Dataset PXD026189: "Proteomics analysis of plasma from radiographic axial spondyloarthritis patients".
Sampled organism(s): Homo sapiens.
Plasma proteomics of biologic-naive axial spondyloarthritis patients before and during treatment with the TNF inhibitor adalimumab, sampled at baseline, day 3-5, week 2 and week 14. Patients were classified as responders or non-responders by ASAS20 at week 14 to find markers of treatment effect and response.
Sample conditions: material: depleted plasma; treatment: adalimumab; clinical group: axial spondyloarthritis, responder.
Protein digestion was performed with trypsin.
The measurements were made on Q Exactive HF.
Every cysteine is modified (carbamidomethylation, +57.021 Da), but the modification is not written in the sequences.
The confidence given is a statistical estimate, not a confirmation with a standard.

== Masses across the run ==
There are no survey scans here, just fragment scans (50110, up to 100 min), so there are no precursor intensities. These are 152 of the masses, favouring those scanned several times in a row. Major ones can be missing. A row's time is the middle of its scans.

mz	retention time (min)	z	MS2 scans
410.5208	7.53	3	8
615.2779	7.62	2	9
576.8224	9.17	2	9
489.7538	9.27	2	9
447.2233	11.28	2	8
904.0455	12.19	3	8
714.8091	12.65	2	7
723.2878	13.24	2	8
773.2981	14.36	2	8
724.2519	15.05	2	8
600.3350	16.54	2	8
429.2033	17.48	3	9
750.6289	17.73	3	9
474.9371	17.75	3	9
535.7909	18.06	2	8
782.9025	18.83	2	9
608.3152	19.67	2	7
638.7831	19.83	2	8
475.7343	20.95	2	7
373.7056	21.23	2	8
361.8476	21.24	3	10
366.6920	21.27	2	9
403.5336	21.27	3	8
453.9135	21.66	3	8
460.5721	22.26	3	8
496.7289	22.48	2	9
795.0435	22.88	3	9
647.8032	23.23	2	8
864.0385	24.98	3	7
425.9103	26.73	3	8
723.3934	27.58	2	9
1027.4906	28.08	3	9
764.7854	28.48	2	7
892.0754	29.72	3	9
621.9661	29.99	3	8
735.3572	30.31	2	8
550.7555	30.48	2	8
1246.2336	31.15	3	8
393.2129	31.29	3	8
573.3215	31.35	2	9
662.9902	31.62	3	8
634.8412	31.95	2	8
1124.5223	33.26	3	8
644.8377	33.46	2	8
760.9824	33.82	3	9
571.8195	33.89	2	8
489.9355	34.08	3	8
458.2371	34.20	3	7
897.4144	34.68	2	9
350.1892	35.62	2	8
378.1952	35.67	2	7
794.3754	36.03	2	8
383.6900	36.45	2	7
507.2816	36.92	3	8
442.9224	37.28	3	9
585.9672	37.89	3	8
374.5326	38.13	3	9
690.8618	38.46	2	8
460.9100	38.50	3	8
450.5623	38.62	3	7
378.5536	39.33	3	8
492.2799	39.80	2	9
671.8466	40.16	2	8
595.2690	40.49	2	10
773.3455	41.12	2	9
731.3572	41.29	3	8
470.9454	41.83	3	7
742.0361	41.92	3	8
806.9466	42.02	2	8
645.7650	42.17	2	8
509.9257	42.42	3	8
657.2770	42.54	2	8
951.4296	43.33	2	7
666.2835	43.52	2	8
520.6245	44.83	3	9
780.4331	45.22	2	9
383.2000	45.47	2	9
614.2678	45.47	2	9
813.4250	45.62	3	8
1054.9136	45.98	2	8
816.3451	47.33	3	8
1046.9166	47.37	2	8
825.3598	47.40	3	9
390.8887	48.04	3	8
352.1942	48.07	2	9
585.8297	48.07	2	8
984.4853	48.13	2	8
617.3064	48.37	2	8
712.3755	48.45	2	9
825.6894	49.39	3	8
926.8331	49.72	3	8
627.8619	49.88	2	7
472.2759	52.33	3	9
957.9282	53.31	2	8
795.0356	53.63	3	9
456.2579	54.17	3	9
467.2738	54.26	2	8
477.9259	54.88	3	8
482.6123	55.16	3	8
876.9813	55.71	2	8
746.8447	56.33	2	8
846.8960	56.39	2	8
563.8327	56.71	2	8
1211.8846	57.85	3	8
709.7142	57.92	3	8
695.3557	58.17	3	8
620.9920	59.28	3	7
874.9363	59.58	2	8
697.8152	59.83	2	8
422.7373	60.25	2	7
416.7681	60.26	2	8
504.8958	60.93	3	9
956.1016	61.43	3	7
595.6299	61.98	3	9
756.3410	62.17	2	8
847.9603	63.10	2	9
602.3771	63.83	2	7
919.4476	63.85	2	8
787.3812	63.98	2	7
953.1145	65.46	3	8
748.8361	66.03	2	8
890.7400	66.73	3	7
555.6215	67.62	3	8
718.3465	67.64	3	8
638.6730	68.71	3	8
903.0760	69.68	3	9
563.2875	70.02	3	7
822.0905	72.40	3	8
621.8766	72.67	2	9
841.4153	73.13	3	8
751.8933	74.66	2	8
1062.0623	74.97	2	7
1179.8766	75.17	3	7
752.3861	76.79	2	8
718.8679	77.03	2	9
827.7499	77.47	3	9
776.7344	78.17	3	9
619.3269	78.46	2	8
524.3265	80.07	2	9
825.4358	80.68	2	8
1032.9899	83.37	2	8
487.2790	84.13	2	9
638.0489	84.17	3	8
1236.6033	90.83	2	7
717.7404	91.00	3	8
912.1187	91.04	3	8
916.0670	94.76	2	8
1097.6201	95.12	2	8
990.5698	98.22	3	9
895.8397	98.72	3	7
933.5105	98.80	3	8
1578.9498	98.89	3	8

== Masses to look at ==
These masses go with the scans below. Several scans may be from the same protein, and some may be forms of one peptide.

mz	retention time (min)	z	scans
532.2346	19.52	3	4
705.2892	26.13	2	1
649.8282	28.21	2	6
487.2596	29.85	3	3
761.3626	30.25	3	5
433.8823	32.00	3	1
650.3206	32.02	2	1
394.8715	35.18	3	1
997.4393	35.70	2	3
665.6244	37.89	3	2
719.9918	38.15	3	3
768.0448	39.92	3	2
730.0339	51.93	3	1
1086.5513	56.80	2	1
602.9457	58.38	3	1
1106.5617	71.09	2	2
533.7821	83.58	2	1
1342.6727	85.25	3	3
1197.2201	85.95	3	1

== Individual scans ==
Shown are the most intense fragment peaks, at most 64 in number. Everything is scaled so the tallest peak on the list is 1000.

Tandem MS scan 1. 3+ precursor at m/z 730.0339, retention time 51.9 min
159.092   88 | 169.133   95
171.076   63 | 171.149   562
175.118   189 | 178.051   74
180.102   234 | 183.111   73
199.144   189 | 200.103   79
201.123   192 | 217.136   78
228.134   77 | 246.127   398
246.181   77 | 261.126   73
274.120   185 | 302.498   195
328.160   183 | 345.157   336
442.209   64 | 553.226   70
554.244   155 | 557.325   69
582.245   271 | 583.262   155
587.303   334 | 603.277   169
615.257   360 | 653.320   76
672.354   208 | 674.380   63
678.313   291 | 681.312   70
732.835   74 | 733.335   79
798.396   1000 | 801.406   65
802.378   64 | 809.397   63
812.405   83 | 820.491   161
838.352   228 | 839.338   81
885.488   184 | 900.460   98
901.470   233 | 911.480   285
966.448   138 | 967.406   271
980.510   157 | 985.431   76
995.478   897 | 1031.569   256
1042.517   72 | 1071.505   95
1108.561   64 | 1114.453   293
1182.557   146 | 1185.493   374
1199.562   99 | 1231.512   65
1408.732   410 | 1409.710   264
Candidate peptides: not identified

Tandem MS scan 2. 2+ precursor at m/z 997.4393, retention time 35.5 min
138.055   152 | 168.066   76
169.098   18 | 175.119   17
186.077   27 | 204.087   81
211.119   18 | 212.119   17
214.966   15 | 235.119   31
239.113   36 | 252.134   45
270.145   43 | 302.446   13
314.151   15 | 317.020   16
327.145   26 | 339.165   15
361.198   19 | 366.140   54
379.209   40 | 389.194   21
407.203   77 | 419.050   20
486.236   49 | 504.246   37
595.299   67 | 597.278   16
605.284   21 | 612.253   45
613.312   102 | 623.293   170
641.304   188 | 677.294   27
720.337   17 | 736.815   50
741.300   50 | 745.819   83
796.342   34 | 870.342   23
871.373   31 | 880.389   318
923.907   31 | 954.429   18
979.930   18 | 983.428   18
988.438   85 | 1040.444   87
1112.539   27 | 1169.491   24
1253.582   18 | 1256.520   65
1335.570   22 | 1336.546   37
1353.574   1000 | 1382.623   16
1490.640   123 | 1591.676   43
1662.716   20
Candidate peptides:
#1 FSPATHPSEGLEENYCR (99%)
From: Plasminogen (PLG, P00747)
Assigned peaks: y1 (175.119) | y4 (612.253) | y5 (741.300) | y6 (870.342) | y7 (983.428) | y8 (1040.444) | y9 (1169.491) | y10 (1256.520) | y11 (1353.574) | y11++ (677.294) | y12 (1490.640) | y12++ (745.819) | y13 (1591.676) | y13++ (796.342) | y14 (1662.716) | y15++ (880.389) | y16++ (923.907) | b5 (504.246) | b6 (641.304) | b9 (954.429) | b12 (1253.582) | b13 (1382.623) | y11-H2O (1335.570) | y11-NH3 (1336.546) | y12-H2O++ (736.815) | b3-H2O (314.151) | b5-H2O (486.236) | b6-H2O (623.293) | a6 (613.312) | precursor-H2O++ (988.438) | internal-PA (169.098) | internal-TH-CO (211.119) | internal-HP (235.119) | internal-TH (239.113) | internal-PAT-H2O (252.134) | internal-PAT (270.145) | internal-PATH (407.203)

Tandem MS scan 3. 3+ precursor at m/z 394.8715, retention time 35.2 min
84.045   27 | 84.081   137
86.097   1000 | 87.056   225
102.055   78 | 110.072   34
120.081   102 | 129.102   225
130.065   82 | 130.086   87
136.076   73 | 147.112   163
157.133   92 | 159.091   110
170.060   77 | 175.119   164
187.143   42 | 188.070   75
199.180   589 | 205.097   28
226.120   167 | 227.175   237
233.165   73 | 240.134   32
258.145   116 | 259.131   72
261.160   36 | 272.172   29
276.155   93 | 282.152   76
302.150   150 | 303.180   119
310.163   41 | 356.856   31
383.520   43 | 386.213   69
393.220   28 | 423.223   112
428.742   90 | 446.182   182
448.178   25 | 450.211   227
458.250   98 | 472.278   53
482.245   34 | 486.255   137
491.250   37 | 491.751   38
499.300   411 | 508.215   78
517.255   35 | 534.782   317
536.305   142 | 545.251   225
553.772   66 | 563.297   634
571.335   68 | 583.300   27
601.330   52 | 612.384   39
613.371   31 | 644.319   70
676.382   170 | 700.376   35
Candidate peptides:
#1 NPDRELRPW (99%)
From: Plasminogen (PLG, P00747)
Assigned peaks: y1 (205.097) | y2 (302.150) | y3 (458.250) | y4 (571.335) | y5 (700.376) | y6++ (428.742) | y7++ (486.255) | y8++ (534.782) | y8+++ (356.856) | a1 (87.056) | immonium E-H2O (84.045) | immonium L/I (86.097) | immonium E (102.055) | immonium W (159.091)

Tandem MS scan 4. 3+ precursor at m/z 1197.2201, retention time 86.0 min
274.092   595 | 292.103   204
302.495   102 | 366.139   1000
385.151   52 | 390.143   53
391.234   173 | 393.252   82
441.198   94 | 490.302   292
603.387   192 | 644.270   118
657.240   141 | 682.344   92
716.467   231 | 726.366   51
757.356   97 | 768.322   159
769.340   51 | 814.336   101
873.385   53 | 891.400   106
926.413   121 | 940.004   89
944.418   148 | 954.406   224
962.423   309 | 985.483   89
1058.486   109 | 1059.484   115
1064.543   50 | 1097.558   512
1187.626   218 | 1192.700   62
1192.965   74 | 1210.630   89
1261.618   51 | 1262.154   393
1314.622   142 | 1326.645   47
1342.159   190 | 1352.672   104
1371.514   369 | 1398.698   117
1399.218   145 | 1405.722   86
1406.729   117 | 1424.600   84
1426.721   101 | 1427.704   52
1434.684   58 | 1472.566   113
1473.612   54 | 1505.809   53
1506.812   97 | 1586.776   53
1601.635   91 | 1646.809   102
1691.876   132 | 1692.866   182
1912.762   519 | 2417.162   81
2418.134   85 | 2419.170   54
Candidate peptides: unidentified

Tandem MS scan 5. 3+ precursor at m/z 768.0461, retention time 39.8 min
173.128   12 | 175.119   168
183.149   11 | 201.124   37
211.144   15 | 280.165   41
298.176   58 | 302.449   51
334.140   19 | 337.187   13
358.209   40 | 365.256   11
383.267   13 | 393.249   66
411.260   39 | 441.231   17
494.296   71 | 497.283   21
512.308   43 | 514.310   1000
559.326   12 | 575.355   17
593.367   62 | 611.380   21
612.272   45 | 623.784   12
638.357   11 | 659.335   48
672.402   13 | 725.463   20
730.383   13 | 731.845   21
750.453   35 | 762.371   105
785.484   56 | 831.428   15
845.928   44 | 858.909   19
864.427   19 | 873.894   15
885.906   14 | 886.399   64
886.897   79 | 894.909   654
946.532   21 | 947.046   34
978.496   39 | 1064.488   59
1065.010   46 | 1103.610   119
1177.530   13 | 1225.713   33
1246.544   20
Candidate peptides:
#1 NPDRELRPWCFTTDPNKR (90%)
From: Plasminogen (PLG, P00747)
Assigned peaks: y1 (175.119) | y4 (514.310) | y6 (730.383) | y7 (831.428) | y13++ (845.928) | y15+++ (659.335) | b5 (612.272) | b7++ (441.231) | b8 (978.496) | b14++ (894.909) | b17++ (1064.488) | y4-NH3 (497.283) | b7-NH3 (864.427) | b14-H2O++ (885.906) | b14-NH3++ (886.399) | precursor-NH3+++ (762.371) | b14-NH3++ M+1 (886.897)

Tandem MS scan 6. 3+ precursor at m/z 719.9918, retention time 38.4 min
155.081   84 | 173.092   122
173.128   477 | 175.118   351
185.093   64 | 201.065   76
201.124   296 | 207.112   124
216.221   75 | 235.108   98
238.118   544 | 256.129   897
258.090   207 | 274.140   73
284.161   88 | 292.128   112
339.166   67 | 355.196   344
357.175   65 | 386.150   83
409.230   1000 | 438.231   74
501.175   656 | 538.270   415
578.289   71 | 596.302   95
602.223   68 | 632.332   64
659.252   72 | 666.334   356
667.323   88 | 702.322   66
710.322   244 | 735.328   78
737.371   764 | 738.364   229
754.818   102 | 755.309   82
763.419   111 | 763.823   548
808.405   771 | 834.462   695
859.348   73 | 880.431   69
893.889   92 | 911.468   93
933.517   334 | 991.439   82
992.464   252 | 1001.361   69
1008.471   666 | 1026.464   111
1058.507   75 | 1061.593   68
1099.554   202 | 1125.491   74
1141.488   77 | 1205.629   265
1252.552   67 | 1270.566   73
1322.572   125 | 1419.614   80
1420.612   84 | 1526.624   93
Candidate peptides:
#1 ATTVTGTPCQDW(diox)AAQEPHR (90%)
From: Plasminogen (PLG, P00747)
Assigned peaks: y1 (175.118) | y3 (409.230) | y4 (538.270) | y5 (666.334) | y6 (737.371) | y7 (808.405) | y8 (1026.464) | y9 (1141.488) | y12 (1526.624) | y12++ (763.823) | b2 (173.092) | b3 (274.140) | b7 (632.332) | y8-H2O (1008.471) | y10-NH3 (1252.552) | y12-H2O++ (754.818) | y12-NH3++ (755.309) | b2-H2O (155.081) | b3-H2O (256.129) | b4-H2O (355.196) | internal-TV-CO (173.128) | internal-TV (201.124) | internal-PC (258.090) | internal-TGTP (357.175) | internal-PCQ (386.150) | internal-PCQD (501.175)

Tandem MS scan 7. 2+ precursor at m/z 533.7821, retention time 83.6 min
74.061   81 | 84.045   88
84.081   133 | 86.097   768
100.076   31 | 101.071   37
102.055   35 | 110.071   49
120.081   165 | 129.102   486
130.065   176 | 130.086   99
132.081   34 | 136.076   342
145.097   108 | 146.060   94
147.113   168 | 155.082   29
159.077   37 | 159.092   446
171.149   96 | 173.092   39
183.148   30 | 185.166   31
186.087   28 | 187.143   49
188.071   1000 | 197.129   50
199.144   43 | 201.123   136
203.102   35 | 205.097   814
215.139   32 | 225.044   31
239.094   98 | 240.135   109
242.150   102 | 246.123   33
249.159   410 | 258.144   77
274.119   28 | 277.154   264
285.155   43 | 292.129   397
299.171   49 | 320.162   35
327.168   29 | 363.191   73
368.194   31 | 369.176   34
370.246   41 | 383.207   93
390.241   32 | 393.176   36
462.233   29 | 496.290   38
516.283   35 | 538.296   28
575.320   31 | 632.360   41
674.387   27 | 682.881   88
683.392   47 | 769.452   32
Candidate peptides:
#1 YILQGVTSW (99%)
From: Plasminogen (PLG, P00747) (or a close relative)
Assigned peaks: y1 (205.097) | y2 (292.129) | y3 (393.176) | b2 (277.154) | b3 (390.241) | b5 (575.320) | b6 (674.387) | y2-H2O (274.119) | a2 (249.159) | internal-QG (186.087) | internal-VT (201.123) | internal-GVT-H2O (240.135) | internal-LQ (242.150) | internal-GVT (258.144) | internal-QGV (285.155) | internal-LQG (299.171) | immonium T (74.061) | immonium Q-NH3 (84.045) | immonium L/I (86.097) | immonium Q (101.071) | immonium Y (136.076) | immonium W (159.092)

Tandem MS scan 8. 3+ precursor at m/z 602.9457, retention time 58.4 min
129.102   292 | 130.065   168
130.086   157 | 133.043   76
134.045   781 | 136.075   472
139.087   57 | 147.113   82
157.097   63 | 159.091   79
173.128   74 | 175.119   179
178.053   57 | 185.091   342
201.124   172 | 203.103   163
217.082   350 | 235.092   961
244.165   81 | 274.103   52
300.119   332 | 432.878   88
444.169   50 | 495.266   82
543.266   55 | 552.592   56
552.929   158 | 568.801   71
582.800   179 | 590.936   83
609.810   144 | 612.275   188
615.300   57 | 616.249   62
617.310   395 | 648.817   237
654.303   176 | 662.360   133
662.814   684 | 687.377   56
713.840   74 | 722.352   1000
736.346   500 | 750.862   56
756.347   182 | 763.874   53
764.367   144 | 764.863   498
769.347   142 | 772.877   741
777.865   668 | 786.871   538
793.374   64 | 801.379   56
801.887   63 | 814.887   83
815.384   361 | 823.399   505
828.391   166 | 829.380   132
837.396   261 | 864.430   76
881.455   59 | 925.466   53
Candidate peptides:
#1 NPDRELRPWCFTTD (99%)
From: Plasminogen (PLG, P00747)
Assigned peaks: y1 (134.045) | y2 (235.092) | b5 (612.275) | b7 (881.455) | b9++ (582.800) | b10++ (662.814) | b11++ (736.346) | b12++ (786.871) | b13++ (837.396) | y2-H2O (217.082) | b7-NH3 (864.430) | b10-NH3++ (654.303) | b12-H2O++ (777.865) | b13-H2O++ (828.391) | internal-PWC (444.169) | immonium C(cam) (133.043) | immonium W (159.091)

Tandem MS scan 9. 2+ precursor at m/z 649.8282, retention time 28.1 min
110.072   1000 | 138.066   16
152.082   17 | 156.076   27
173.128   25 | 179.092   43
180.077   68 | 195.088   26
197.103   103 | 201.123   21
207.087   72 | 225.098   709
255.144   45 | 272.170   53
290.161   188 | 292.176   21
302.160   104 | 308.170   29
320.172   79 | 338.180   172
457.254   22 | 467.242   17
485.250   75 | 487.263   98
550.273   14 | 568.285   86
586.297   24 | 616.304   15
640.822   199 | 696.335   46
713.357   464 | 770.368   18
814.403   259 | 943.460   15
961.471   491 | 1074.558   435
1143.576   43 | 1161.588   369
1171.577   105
Candidate peptides:
#1 HSIFTPETNPR (99%)
From: Plasminogen (PLG, P00747)
Assigned peaks: y2 (272.170) | y4 (487.263) | y5 (616.304) | y6 (713.357) | y7 (814.403) | y8 (961.471) | y9 (1074.558) | y10 (1161.588) | b2 (225.098) | b3 (338.180) | b4 (485.250) | b5 (586.297) | y2-NH3 (255.144) | y6-NH3 (696.335) | y8-H2O (943.460) | y10-H2O (1143.576) | b2-H2O (207.087) | b3-H2O (320.172) | b4-H2O (467.242) | b5-H2O (568.285) | a2 (197.103) | a4 (457.254) | precursor-H2O++ (640.822) | internal-SI-CO (173.128) | internal-SI (201.123) | immonium H (110.072)

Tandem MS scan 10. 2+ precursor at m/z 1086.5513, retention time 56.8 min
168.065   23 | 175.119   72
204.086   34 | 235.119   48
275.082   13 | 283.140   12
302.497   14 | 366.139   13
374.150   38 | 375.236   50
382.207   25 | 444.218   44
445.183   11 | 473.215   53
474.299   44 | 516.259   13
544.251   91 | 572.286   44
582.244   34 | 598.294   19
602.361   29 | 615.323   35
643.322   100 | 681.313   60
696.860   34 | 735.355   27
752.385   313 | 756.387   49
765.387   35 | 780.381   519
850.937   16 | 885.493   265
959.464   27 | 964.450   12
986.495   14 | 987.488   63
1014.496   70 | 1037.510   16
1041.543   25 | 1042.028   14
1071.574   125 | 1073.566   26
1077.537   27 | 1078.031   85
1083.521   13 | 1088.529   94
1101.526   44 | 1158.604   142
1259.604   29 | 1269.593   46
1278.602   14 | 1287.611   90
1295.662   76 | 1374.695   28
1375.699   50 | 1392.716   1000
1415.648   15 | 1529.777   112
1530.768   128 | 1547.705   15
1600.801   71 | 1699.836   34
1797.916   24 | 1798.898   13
Candidate peptides:
#1 VVGGCVAHPHSWPWQVSLR (99%)
From: Plasminogen (PLG, P00747)
Assigned peaks: y1 (175.119) | y3 (375.236) | y4 (474.299) | y5 (602.361) | y7 (885.493) | y8 (1071.574) | y9 (1158.604) | y10 (1295.662) | y11 (1392.716) | y11++ (696.860) | y12 (1529.777) | y12++ (765.387) | y13 (1600.801) | y17++ (987.488) | b5 (473.215) | b6 (572.286) | b7 (643.322) | b8 (780.381) | b10 (1014.496) | b11 (1101.526) | b12 (1287.611) | y11-H2O (1374.695) | y11-NH3 (1375.699) | y12-H2O++ (756.387) | b11-H2O (1083.521) | b12-H2O (1269.593) | a7 (615.323) | a8 (752.385) | a10 (986.495) | a12 (1259.604) | precursor-H2O++ (1077.537) | precursor-NH3++ (1078.031) | internal-HP (235.119) | internal-GGC (275.082) | internal-VGGC (374.150) | internal-PWQVS (598.294) | y12 M+1 (1530.768)

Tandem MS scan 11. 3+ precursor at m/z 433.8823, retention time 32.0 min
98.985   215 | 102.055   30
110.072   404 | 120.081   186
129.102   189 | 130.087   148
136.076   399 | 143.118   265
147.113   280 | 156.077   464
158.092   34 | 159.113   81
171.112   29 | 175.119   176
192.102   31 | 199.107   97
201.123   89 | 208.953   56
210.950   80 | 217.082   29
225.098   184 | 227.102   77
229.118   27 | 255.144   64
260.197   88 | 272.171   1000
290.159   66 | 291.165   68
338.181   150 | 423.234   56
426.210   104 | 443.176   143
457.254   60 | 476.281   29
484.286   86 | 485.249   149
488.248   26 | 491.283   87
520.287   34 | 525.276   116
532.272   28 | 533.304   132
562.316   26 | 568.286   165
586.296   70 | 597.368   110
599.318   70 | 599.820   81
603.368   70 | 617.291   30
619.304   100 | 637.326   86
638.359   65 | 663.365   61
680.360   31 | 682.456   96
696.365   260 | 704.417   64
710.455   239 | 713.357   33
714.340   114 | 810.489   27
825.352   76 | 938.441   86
Relative to scan 9, the neutral mass is about 0.98 Da heavier. The peaks in common include that scan's b2, b3, b4, b5 and y2. Moved by the same mass: scan 9's y4 to 488.248, y5 to 617.291, y6 to 714.340.
Candidate peptides:
#1 HSIFTPETN(deam)PR (98%)
From: Plasminogen (PLG, P00747)
Assigned peaks: y1 (175.119) | y2 (272.171) | y4 (488.248) | y5 (617.291) | y6 (714.340) | b2 (225.098) | b3 (338.181) | b4 (485.249) | b5 (586.296) | y1-NH3 (158.092) | y2-NH3 (255.144) | b5-H2O (568.286) | a4 (457.254) | internal-PETN(deam) (443.176) | immonium E (102.055) | immonium H (110.072) | immonium F (120.081)

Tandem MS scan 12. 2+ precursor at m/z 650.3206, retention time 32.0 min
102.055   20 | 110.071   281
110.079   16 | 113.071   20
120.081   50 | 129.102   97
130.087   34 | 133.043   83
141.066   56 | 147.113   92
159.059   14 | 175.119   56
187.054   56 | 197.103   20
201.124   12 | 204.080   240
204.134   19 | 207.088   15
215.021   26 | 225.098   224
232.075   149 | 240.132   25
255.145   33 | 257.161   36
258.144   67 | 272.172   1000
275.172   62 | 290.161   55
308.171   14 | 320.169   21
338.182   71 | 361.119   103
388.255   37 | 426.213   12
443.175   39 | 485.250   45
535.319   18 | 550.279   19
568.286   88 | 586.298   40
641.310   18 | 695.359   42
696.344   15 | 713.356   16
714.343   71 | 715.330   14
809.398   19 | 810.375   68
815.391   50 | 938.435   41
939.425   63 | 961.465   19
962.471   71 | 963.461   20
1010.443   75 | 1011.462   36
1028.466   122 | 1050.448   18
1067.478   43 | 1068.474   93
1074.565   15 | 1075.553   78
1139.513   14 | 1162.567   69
The same neutral mass as scan 11, at another charge and at about the same time. The peaks in common include scan 11's b2, b3, b4, b5, y1, y2 and y6.
Candidate peptides:
#1 HSIFTPETN(deam)PR (99%)
From: Plasminogen (PLG, P00747)
Assigned peaks: y1 (175.119) | y2 (272.172) | y6 (714.343) | y7 (815.391) | y10 (1162.567) | b2 (225.098) | b3 (338.182) | b4 (485.250) | b5 (586.298) | b9 (1028.466) | y2-NH3 (255.145) | b2-H2O (207.088) | b3-H2O (320.169) | b5-H2O (568.286) | a2 (197.103) | precursor-H2O++ (641.310) | internal-SI (201.124) | internal-PETN(deam) (443.175) | immonium E (102.055) | immonium H (110.071) | immonium F (120.081)

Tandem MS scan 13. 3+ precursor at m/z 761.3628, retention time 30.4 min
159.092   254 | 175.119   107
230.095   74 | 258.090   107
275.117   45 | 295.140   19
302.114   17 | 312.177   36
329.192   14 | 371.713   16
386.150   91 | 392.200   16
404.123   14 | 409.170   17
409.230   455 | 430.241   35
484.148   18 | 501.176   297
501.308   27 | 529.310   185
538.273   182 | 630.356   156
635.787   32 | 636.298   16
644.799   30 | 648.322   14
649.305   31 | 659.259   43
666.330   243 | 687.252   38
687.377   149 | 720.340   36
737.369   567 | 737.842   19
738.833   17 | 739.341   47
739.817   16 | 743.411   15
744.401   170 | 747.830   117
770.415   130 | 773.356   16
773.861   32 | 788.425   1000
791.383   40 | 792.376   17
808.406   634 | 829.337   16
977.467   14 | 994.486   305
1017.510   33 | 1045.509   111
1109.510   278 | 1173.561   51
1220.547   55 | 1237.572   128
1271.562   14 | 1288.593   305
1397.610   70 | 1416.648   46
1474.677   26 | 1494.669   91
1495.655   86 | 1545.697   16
Compared with scan 6, the neutral mass is about 124.11 Da heavier. The peaks in common include that scan's y1, y3, y4, y5, y6 and y7.
Candidate peptides:
#1 RATTVTGTPCQDWAAQEPHR (99%)
From: Plasminogen (PLG, P00747)
Assigned peaks: y1 (175.119) | y2 (312.177) | y3 (409.230) | y4 (538.273) | y5 (666.330) | y6 (737.369) | y7 (808.406) | y8 (994.486) | y9 (1109.510) | y10 (1237.572) | y11 (1397.610) | y12++ (747.830) | b3 (329.192) | b4 (430.241) | b5 (529.310) | b6 (630.356) | b7 (687.377) | b8 (788.425) | b10 (1045.509) | b11 (1173.561) | b12 (1288.593) | b12++ (644.799) | b13 (1474.677) | b13++ (737.842) | b14 (1545.697) | b14++ (773.356) | y3-NH3 (392.200) | y5-H2O (648.322) | y5-NH3 (649.305) | y6-NH3 (720.340) | y7-NH3 (791.383) | y8-NH3 (977.467) | y10-NH3 (1220.547) | b8-H2O (770.415) | b12-NH3 (1271.562) | a10 (1017.510) | internal-PC-CO (230.095) | internal-PC (258.090) | internal-DW (302.114) | internal-PCQ (386.150) | internal-CQD (404.123) | internal-PCQD (501.176) | internal-PCQDW (687.252) | immonium W (159.092)

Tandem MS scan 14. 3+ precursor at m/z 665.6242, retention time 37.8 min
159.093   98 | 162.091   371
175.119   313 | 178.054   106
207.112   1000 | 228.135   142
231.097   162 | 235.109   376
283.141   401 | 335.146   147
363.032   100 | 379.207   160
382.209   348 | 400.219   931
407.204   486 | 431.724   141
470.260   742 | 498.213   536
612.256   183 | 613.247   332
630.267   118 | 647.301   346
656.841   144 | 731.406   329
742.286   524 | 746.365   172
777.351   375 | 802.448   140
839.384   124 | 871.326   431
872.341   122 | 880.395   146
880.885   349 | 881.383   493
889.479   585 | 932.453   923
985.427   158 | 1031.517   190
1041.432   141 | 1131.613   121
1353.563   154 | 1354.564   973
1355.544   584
Compared with scan 2, this peptide measures about 0.99 Da heavier. Shared peaks include that scan's y1. Shifted by that mass: scan 2's y4 to 613.247, y5 to 742.286, y6 to 871.326, y8 to 1041.432, y11 to 1354.564.
Candidate peptides:
#1 FSPATHPSEGLEEN(deam)YCR (95%)
From: Plasminogen (PLG, P00747)
Assigned peaks: y1 (175.119) | y2 (335.146) | y3 (498.213) | y4 (613.247) | y5 (742.286) | y6 (871.326) | y8 (1041.432) | y11 (1354.564) | y15++ (880.885) | b2 (235.109) | a2 (207.112) | internal-PATH (407.204) | y15++ M+1 (881.383)

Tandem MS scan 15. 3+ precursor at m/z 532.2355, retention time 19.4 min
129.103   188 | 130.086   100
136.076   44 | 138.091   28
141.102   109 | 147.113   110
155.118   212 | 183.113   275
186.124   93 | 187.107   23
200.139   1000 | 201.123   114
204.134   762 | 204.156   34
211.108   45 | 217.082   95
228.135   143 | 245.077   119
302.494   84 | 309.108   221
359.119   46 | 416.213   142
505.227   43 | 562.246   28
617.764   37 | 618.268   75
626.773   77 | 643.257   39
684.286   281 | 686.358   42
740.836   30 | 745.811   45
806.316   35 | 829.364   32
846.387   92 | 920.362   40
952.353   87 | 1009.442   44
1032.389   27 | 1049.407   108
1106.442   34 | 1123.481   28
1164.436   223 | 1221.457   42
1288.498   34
Candidate peptides:
#1 NLDENYCRNPDGK (99%)
From: Plasminogen (PLG, P00747)
Assigned peaks: y1 (147.113) | y2 (204.134) | y4 (416.213) | y6 (686.358) | y7 (846.387) | y8 (1009.442) | y8++ (505.227) | y9 (1123.481) | y9++ (562.246) | y10++ (626.773) | y11++ (684.286) | y12++ (740.836) | b2 (228.135) | y1-H2O (129.103) | y1-NH3 (130.086) | y2-H2O (186.124) | y2-NH3 (187.107) | y7-NH3 (829.364) | y10-H2O++ (617.764) | y10-NH3++ (618.268) | b2-NH3 (211.108) | a2 (200.139) | internal-DE-CO (217.082) | internal-DE (245.077) | internal-DEN (359.119) | immonium Y (136.076)

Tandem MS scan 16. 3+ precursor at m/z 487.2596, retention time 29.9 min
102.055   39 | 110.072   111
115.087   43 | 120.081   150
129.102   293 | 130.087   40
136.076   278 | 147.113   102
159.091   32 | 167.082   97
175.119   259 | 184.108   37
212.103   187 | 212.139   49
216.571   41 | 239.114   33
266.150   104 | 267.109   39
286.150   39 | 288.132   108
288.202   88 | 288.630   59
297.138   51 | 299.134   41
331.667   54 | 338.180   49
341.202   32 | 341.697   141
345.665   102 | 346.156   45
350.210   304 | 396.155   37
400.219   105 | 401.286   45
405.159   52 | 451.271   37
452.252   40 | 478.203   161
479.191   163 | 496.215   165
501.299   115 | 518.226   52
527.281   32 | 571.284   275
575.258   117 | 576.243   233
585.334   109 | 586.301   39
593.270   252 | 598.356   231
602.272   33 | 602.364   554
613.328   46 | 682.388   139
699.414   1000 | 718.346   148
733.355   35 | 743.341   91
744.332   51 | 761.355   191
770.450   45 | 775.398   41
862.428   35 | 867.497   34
Candidate peptides:
#1 QTHQ(deam)PPAPNSLIR (95%)
From: Complement C1q subcomponent subunit C (C1QC, P02747)
Assigned peaks: y1 (175.119) | y2 (288.202) | y3 (401.286) | y5 (602.364) | y6 (699.414) | y6++ (350.210) | y7 (770.450) | y8 (867.497) | b4 (496.215) | b5 (593.270) | b5++ (297.138) | b6++ (345.665) | b7 (761.355) | y5-NH3 (585.334) | y6-NH3 (682.388) | y6-H2O++ (341.202) | y6-NH3++ (341.697) | b2-H2O (212.103) | b4-H2O (478.203) | b4-NH3 (479.191) | b5-H2O (575.258) | b5-NH3 (576.243) | b5-H2O++ (288.132) | b7-H2O (743.341) | b7-NH3 (744.332) | internal-TH (239.114) | internal-PPA (266.150) | internal-HQ(deam) (267.109) | internal-PNS (299.134) | immonium H (110.072)

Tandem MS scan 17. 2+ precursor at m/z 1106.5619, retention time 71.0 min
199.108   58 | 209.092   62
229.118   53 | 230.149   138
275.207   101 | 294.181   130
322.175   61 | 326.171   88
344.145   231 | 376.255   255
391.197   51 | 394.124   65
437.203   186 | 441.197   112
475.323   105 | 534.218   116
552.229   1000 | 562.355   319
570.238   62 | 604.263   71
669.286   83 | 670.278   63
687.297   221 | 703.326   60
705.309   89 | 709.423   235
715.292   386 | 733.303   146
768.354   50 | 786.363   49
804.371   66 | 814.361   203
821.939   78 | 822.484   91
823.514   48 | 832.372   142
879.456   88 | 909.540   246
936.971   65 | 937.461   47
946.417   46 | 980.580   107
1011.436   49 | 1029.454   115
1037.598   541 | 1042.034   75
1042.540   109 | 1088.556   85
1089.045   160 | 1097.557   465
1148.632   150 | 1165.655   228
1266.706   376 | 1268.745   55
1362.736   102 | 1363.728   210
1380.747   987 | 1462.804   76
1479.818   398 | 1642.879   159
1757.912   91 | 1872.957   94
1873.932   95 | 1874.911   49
Candidate peptides:
#1 EPLDDYVNTQGASLFSVTKK (99%)
From: Plasminogen (PLG, P00747)
Assigned peaks: y2 (275.207) | y3 (376.255) | y4 (475.323) | y5 (562.355) | y6 (709.423) | y8 (909.540) | y9 (980.580) | y10 (1037.598) | y11 (1165.655) | y12 (1266.706) | y13 (1380.747) | y14 (1479.818) | y15 (1642.879) | y15++ (821.939) | y16 (1757.912) | y16++ (879.456) | y17++ (936.971) | y19++ (1042.034) | b5 (570.238) | b6 (733.303) | b7 (832.372) | b8 (946.417) | y11-NH3 (1148.632) | y13-H2O (1362.736) | y13-NH3 (1363.728) | b2-H2O (209.092) | b3-H2O (322.175) | b4-H2O (437.203) | b5-H2O (552.229) | b6-H2O (715.292) | b7-H2O (814.361) | b9-H2O (1029.454) | a2 (199.108) | a6 (705.309) | precursor-H2O++ (1097.557) | internal-LD (229.118) | internal-TK (230.149) | internal-PLD (326.171) | internal-LDD (344.145) | internal-DDY (394.124) | internal-PLDD (441.197) | internal-PLDDY (604.263) | internal-PLDDYV (703.326) | y19++ M+1 (1042.540)

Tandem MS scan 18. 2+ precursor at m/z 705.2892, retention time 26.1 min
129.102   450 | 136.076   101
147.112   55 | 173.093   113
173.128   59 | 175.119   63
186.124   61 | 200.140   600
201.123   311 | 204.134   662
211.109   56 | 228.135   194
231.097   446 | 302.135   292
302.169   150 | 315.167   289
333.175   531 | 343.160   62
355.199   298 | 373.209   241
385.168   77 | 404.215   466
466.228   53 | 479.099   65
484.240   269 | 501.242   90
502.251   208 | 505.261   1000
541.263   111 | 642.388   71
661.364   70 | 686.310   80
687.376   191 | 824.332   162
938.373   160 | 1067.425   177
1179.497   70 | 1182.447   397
Against scan 15, the neutral mass is about 185.12 Da lighter. The peaks in common include that scan's b2. Shifted by that mass: that scan's y4 to 231.097 (y2 here), y6 to 501.242 (y4 here), y8 to 824.332 (y6 here), y9 to 938.373 (y7 here).
Candidate peptides:
#1 NLDENYCRNPD (99%)
From: Plasminogen (PLG, P00747)
Assigned peaks: y2 (231.097) | y4 (501.242) | y6 (824.332) | y7 (938.373) | y8 (1067.425) | y9 (1182.447) | b2 (228.135) | b3 (343.160) | b9 (1179.497) | b2-NH3 (211.109) | a2 (200.140) | a3 (315.167) | immonium Y (136.076)

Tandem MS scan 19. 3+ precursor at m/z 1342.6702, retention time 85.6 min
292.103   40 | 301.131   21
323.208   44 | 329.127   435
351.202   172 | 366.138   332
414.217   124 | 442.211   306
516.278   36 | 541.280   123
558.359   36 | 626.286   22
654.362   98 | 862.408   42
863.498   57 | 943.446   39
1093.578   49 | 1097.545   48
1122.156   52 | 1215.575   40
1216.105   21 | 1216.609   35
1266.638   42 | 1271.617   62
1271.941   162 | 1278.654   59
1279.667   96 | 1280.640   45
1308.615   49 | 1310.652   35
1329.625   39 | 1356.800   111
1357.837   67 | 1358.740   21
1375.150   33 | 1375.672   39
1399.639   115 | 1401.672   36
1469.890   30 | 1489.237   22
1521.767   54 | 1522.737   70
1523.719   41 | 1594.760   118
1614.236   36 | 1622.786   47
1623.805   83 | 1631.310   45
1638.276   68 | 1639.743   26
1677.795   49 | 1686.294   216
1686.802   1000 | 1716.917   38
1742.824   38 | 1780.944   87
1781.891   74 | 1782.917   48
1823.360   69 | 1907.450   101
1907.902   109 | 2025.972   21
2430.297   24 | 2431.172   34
Candidate peptides:
#1 VIPACLPSPNYVVADRTECFITGWGETQ(deam)GTFGAGLLK (85%)
From: Plasminogen (PLG, P00747)
Assigned peaks: y6 (558.359) | y9 (863.498) | y11 (1093.578) | y13 (1279.667) | y15 (1522.737) | y16 (1623.805) | y22++ (1215.575) | y24++ (1308.615) | y27++ (1489.237) | y29++ (1594.760) | y30++ (1638.276) | y31++ (1686.802) | y33++ (1823.360) | y35++ (1907.450) | y35+++ (1271.941) | b5 (541.280) | b6 (654.362) | y19-H2O (2025.972) | y31-H2O++ (1677.795) | internal-PAC (329.127) | internal-IPAC (442.211)

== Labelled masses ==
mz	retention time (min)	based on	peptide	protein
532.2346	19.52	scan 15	NLDENYCRNPDGK	PLG
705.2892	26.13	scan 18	NLDENYCRNPD	PLG
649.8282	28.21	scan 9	HSIFTPETNPR	PLG
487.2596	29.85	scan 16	QTHQ(deam)PPAPNSLIR	C1QC
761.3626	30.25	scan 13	RATTVTGTPCQDWAAQEPHR	PLG
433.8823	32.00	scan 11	HSIFTPETN(deam)PR	PLG
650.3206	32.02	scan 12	HSIFTPETN(deam)PR	PLG
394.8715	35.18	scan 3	NPDRELRPW	PLG
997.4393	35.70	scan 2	FSPATHPSEGLEENYCR	PLG
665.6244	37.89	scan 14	FSPATHPSEGLEEN(deam)YCR	PLG
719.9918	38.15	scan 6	ATTVTGTPCQDW(diox)AAQEPHR	PLG
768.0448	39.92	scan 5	NPDRELRPWCFTTDPNKR	PLG
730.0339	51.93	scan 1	not assigned	-
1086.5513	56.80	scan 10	VVGGCVAHPHSWPWQVSLR	PLG
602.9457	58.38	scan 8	NPDRELRPWCFTTD	PLG
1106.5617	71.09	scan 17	EPLDDYVNTQGASLFSVTKK	PLG
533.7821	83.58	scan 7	YILQGVTSW	PLG (or a close relative)
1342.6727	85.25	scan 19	VIPACLPSPNYVVADRTECFITGWGETQ(deam)GTFGAGLLK	PLG
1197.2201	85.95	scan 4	not assigned	-

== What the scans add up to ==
- Scans 2, 3, 5, 6, 7, 8, 9, 10, 11, 12, 13, 14, 15, 17, 18 and 19: 13 peptides of Plasminogen (PLG, P00747). These scans cover residues 20-39, 137-153, 236-253, 318-330, 493-523, 581-599, 681-717 and 772-780 of its 810 residues. 1 of the peptides could also come from a close relative.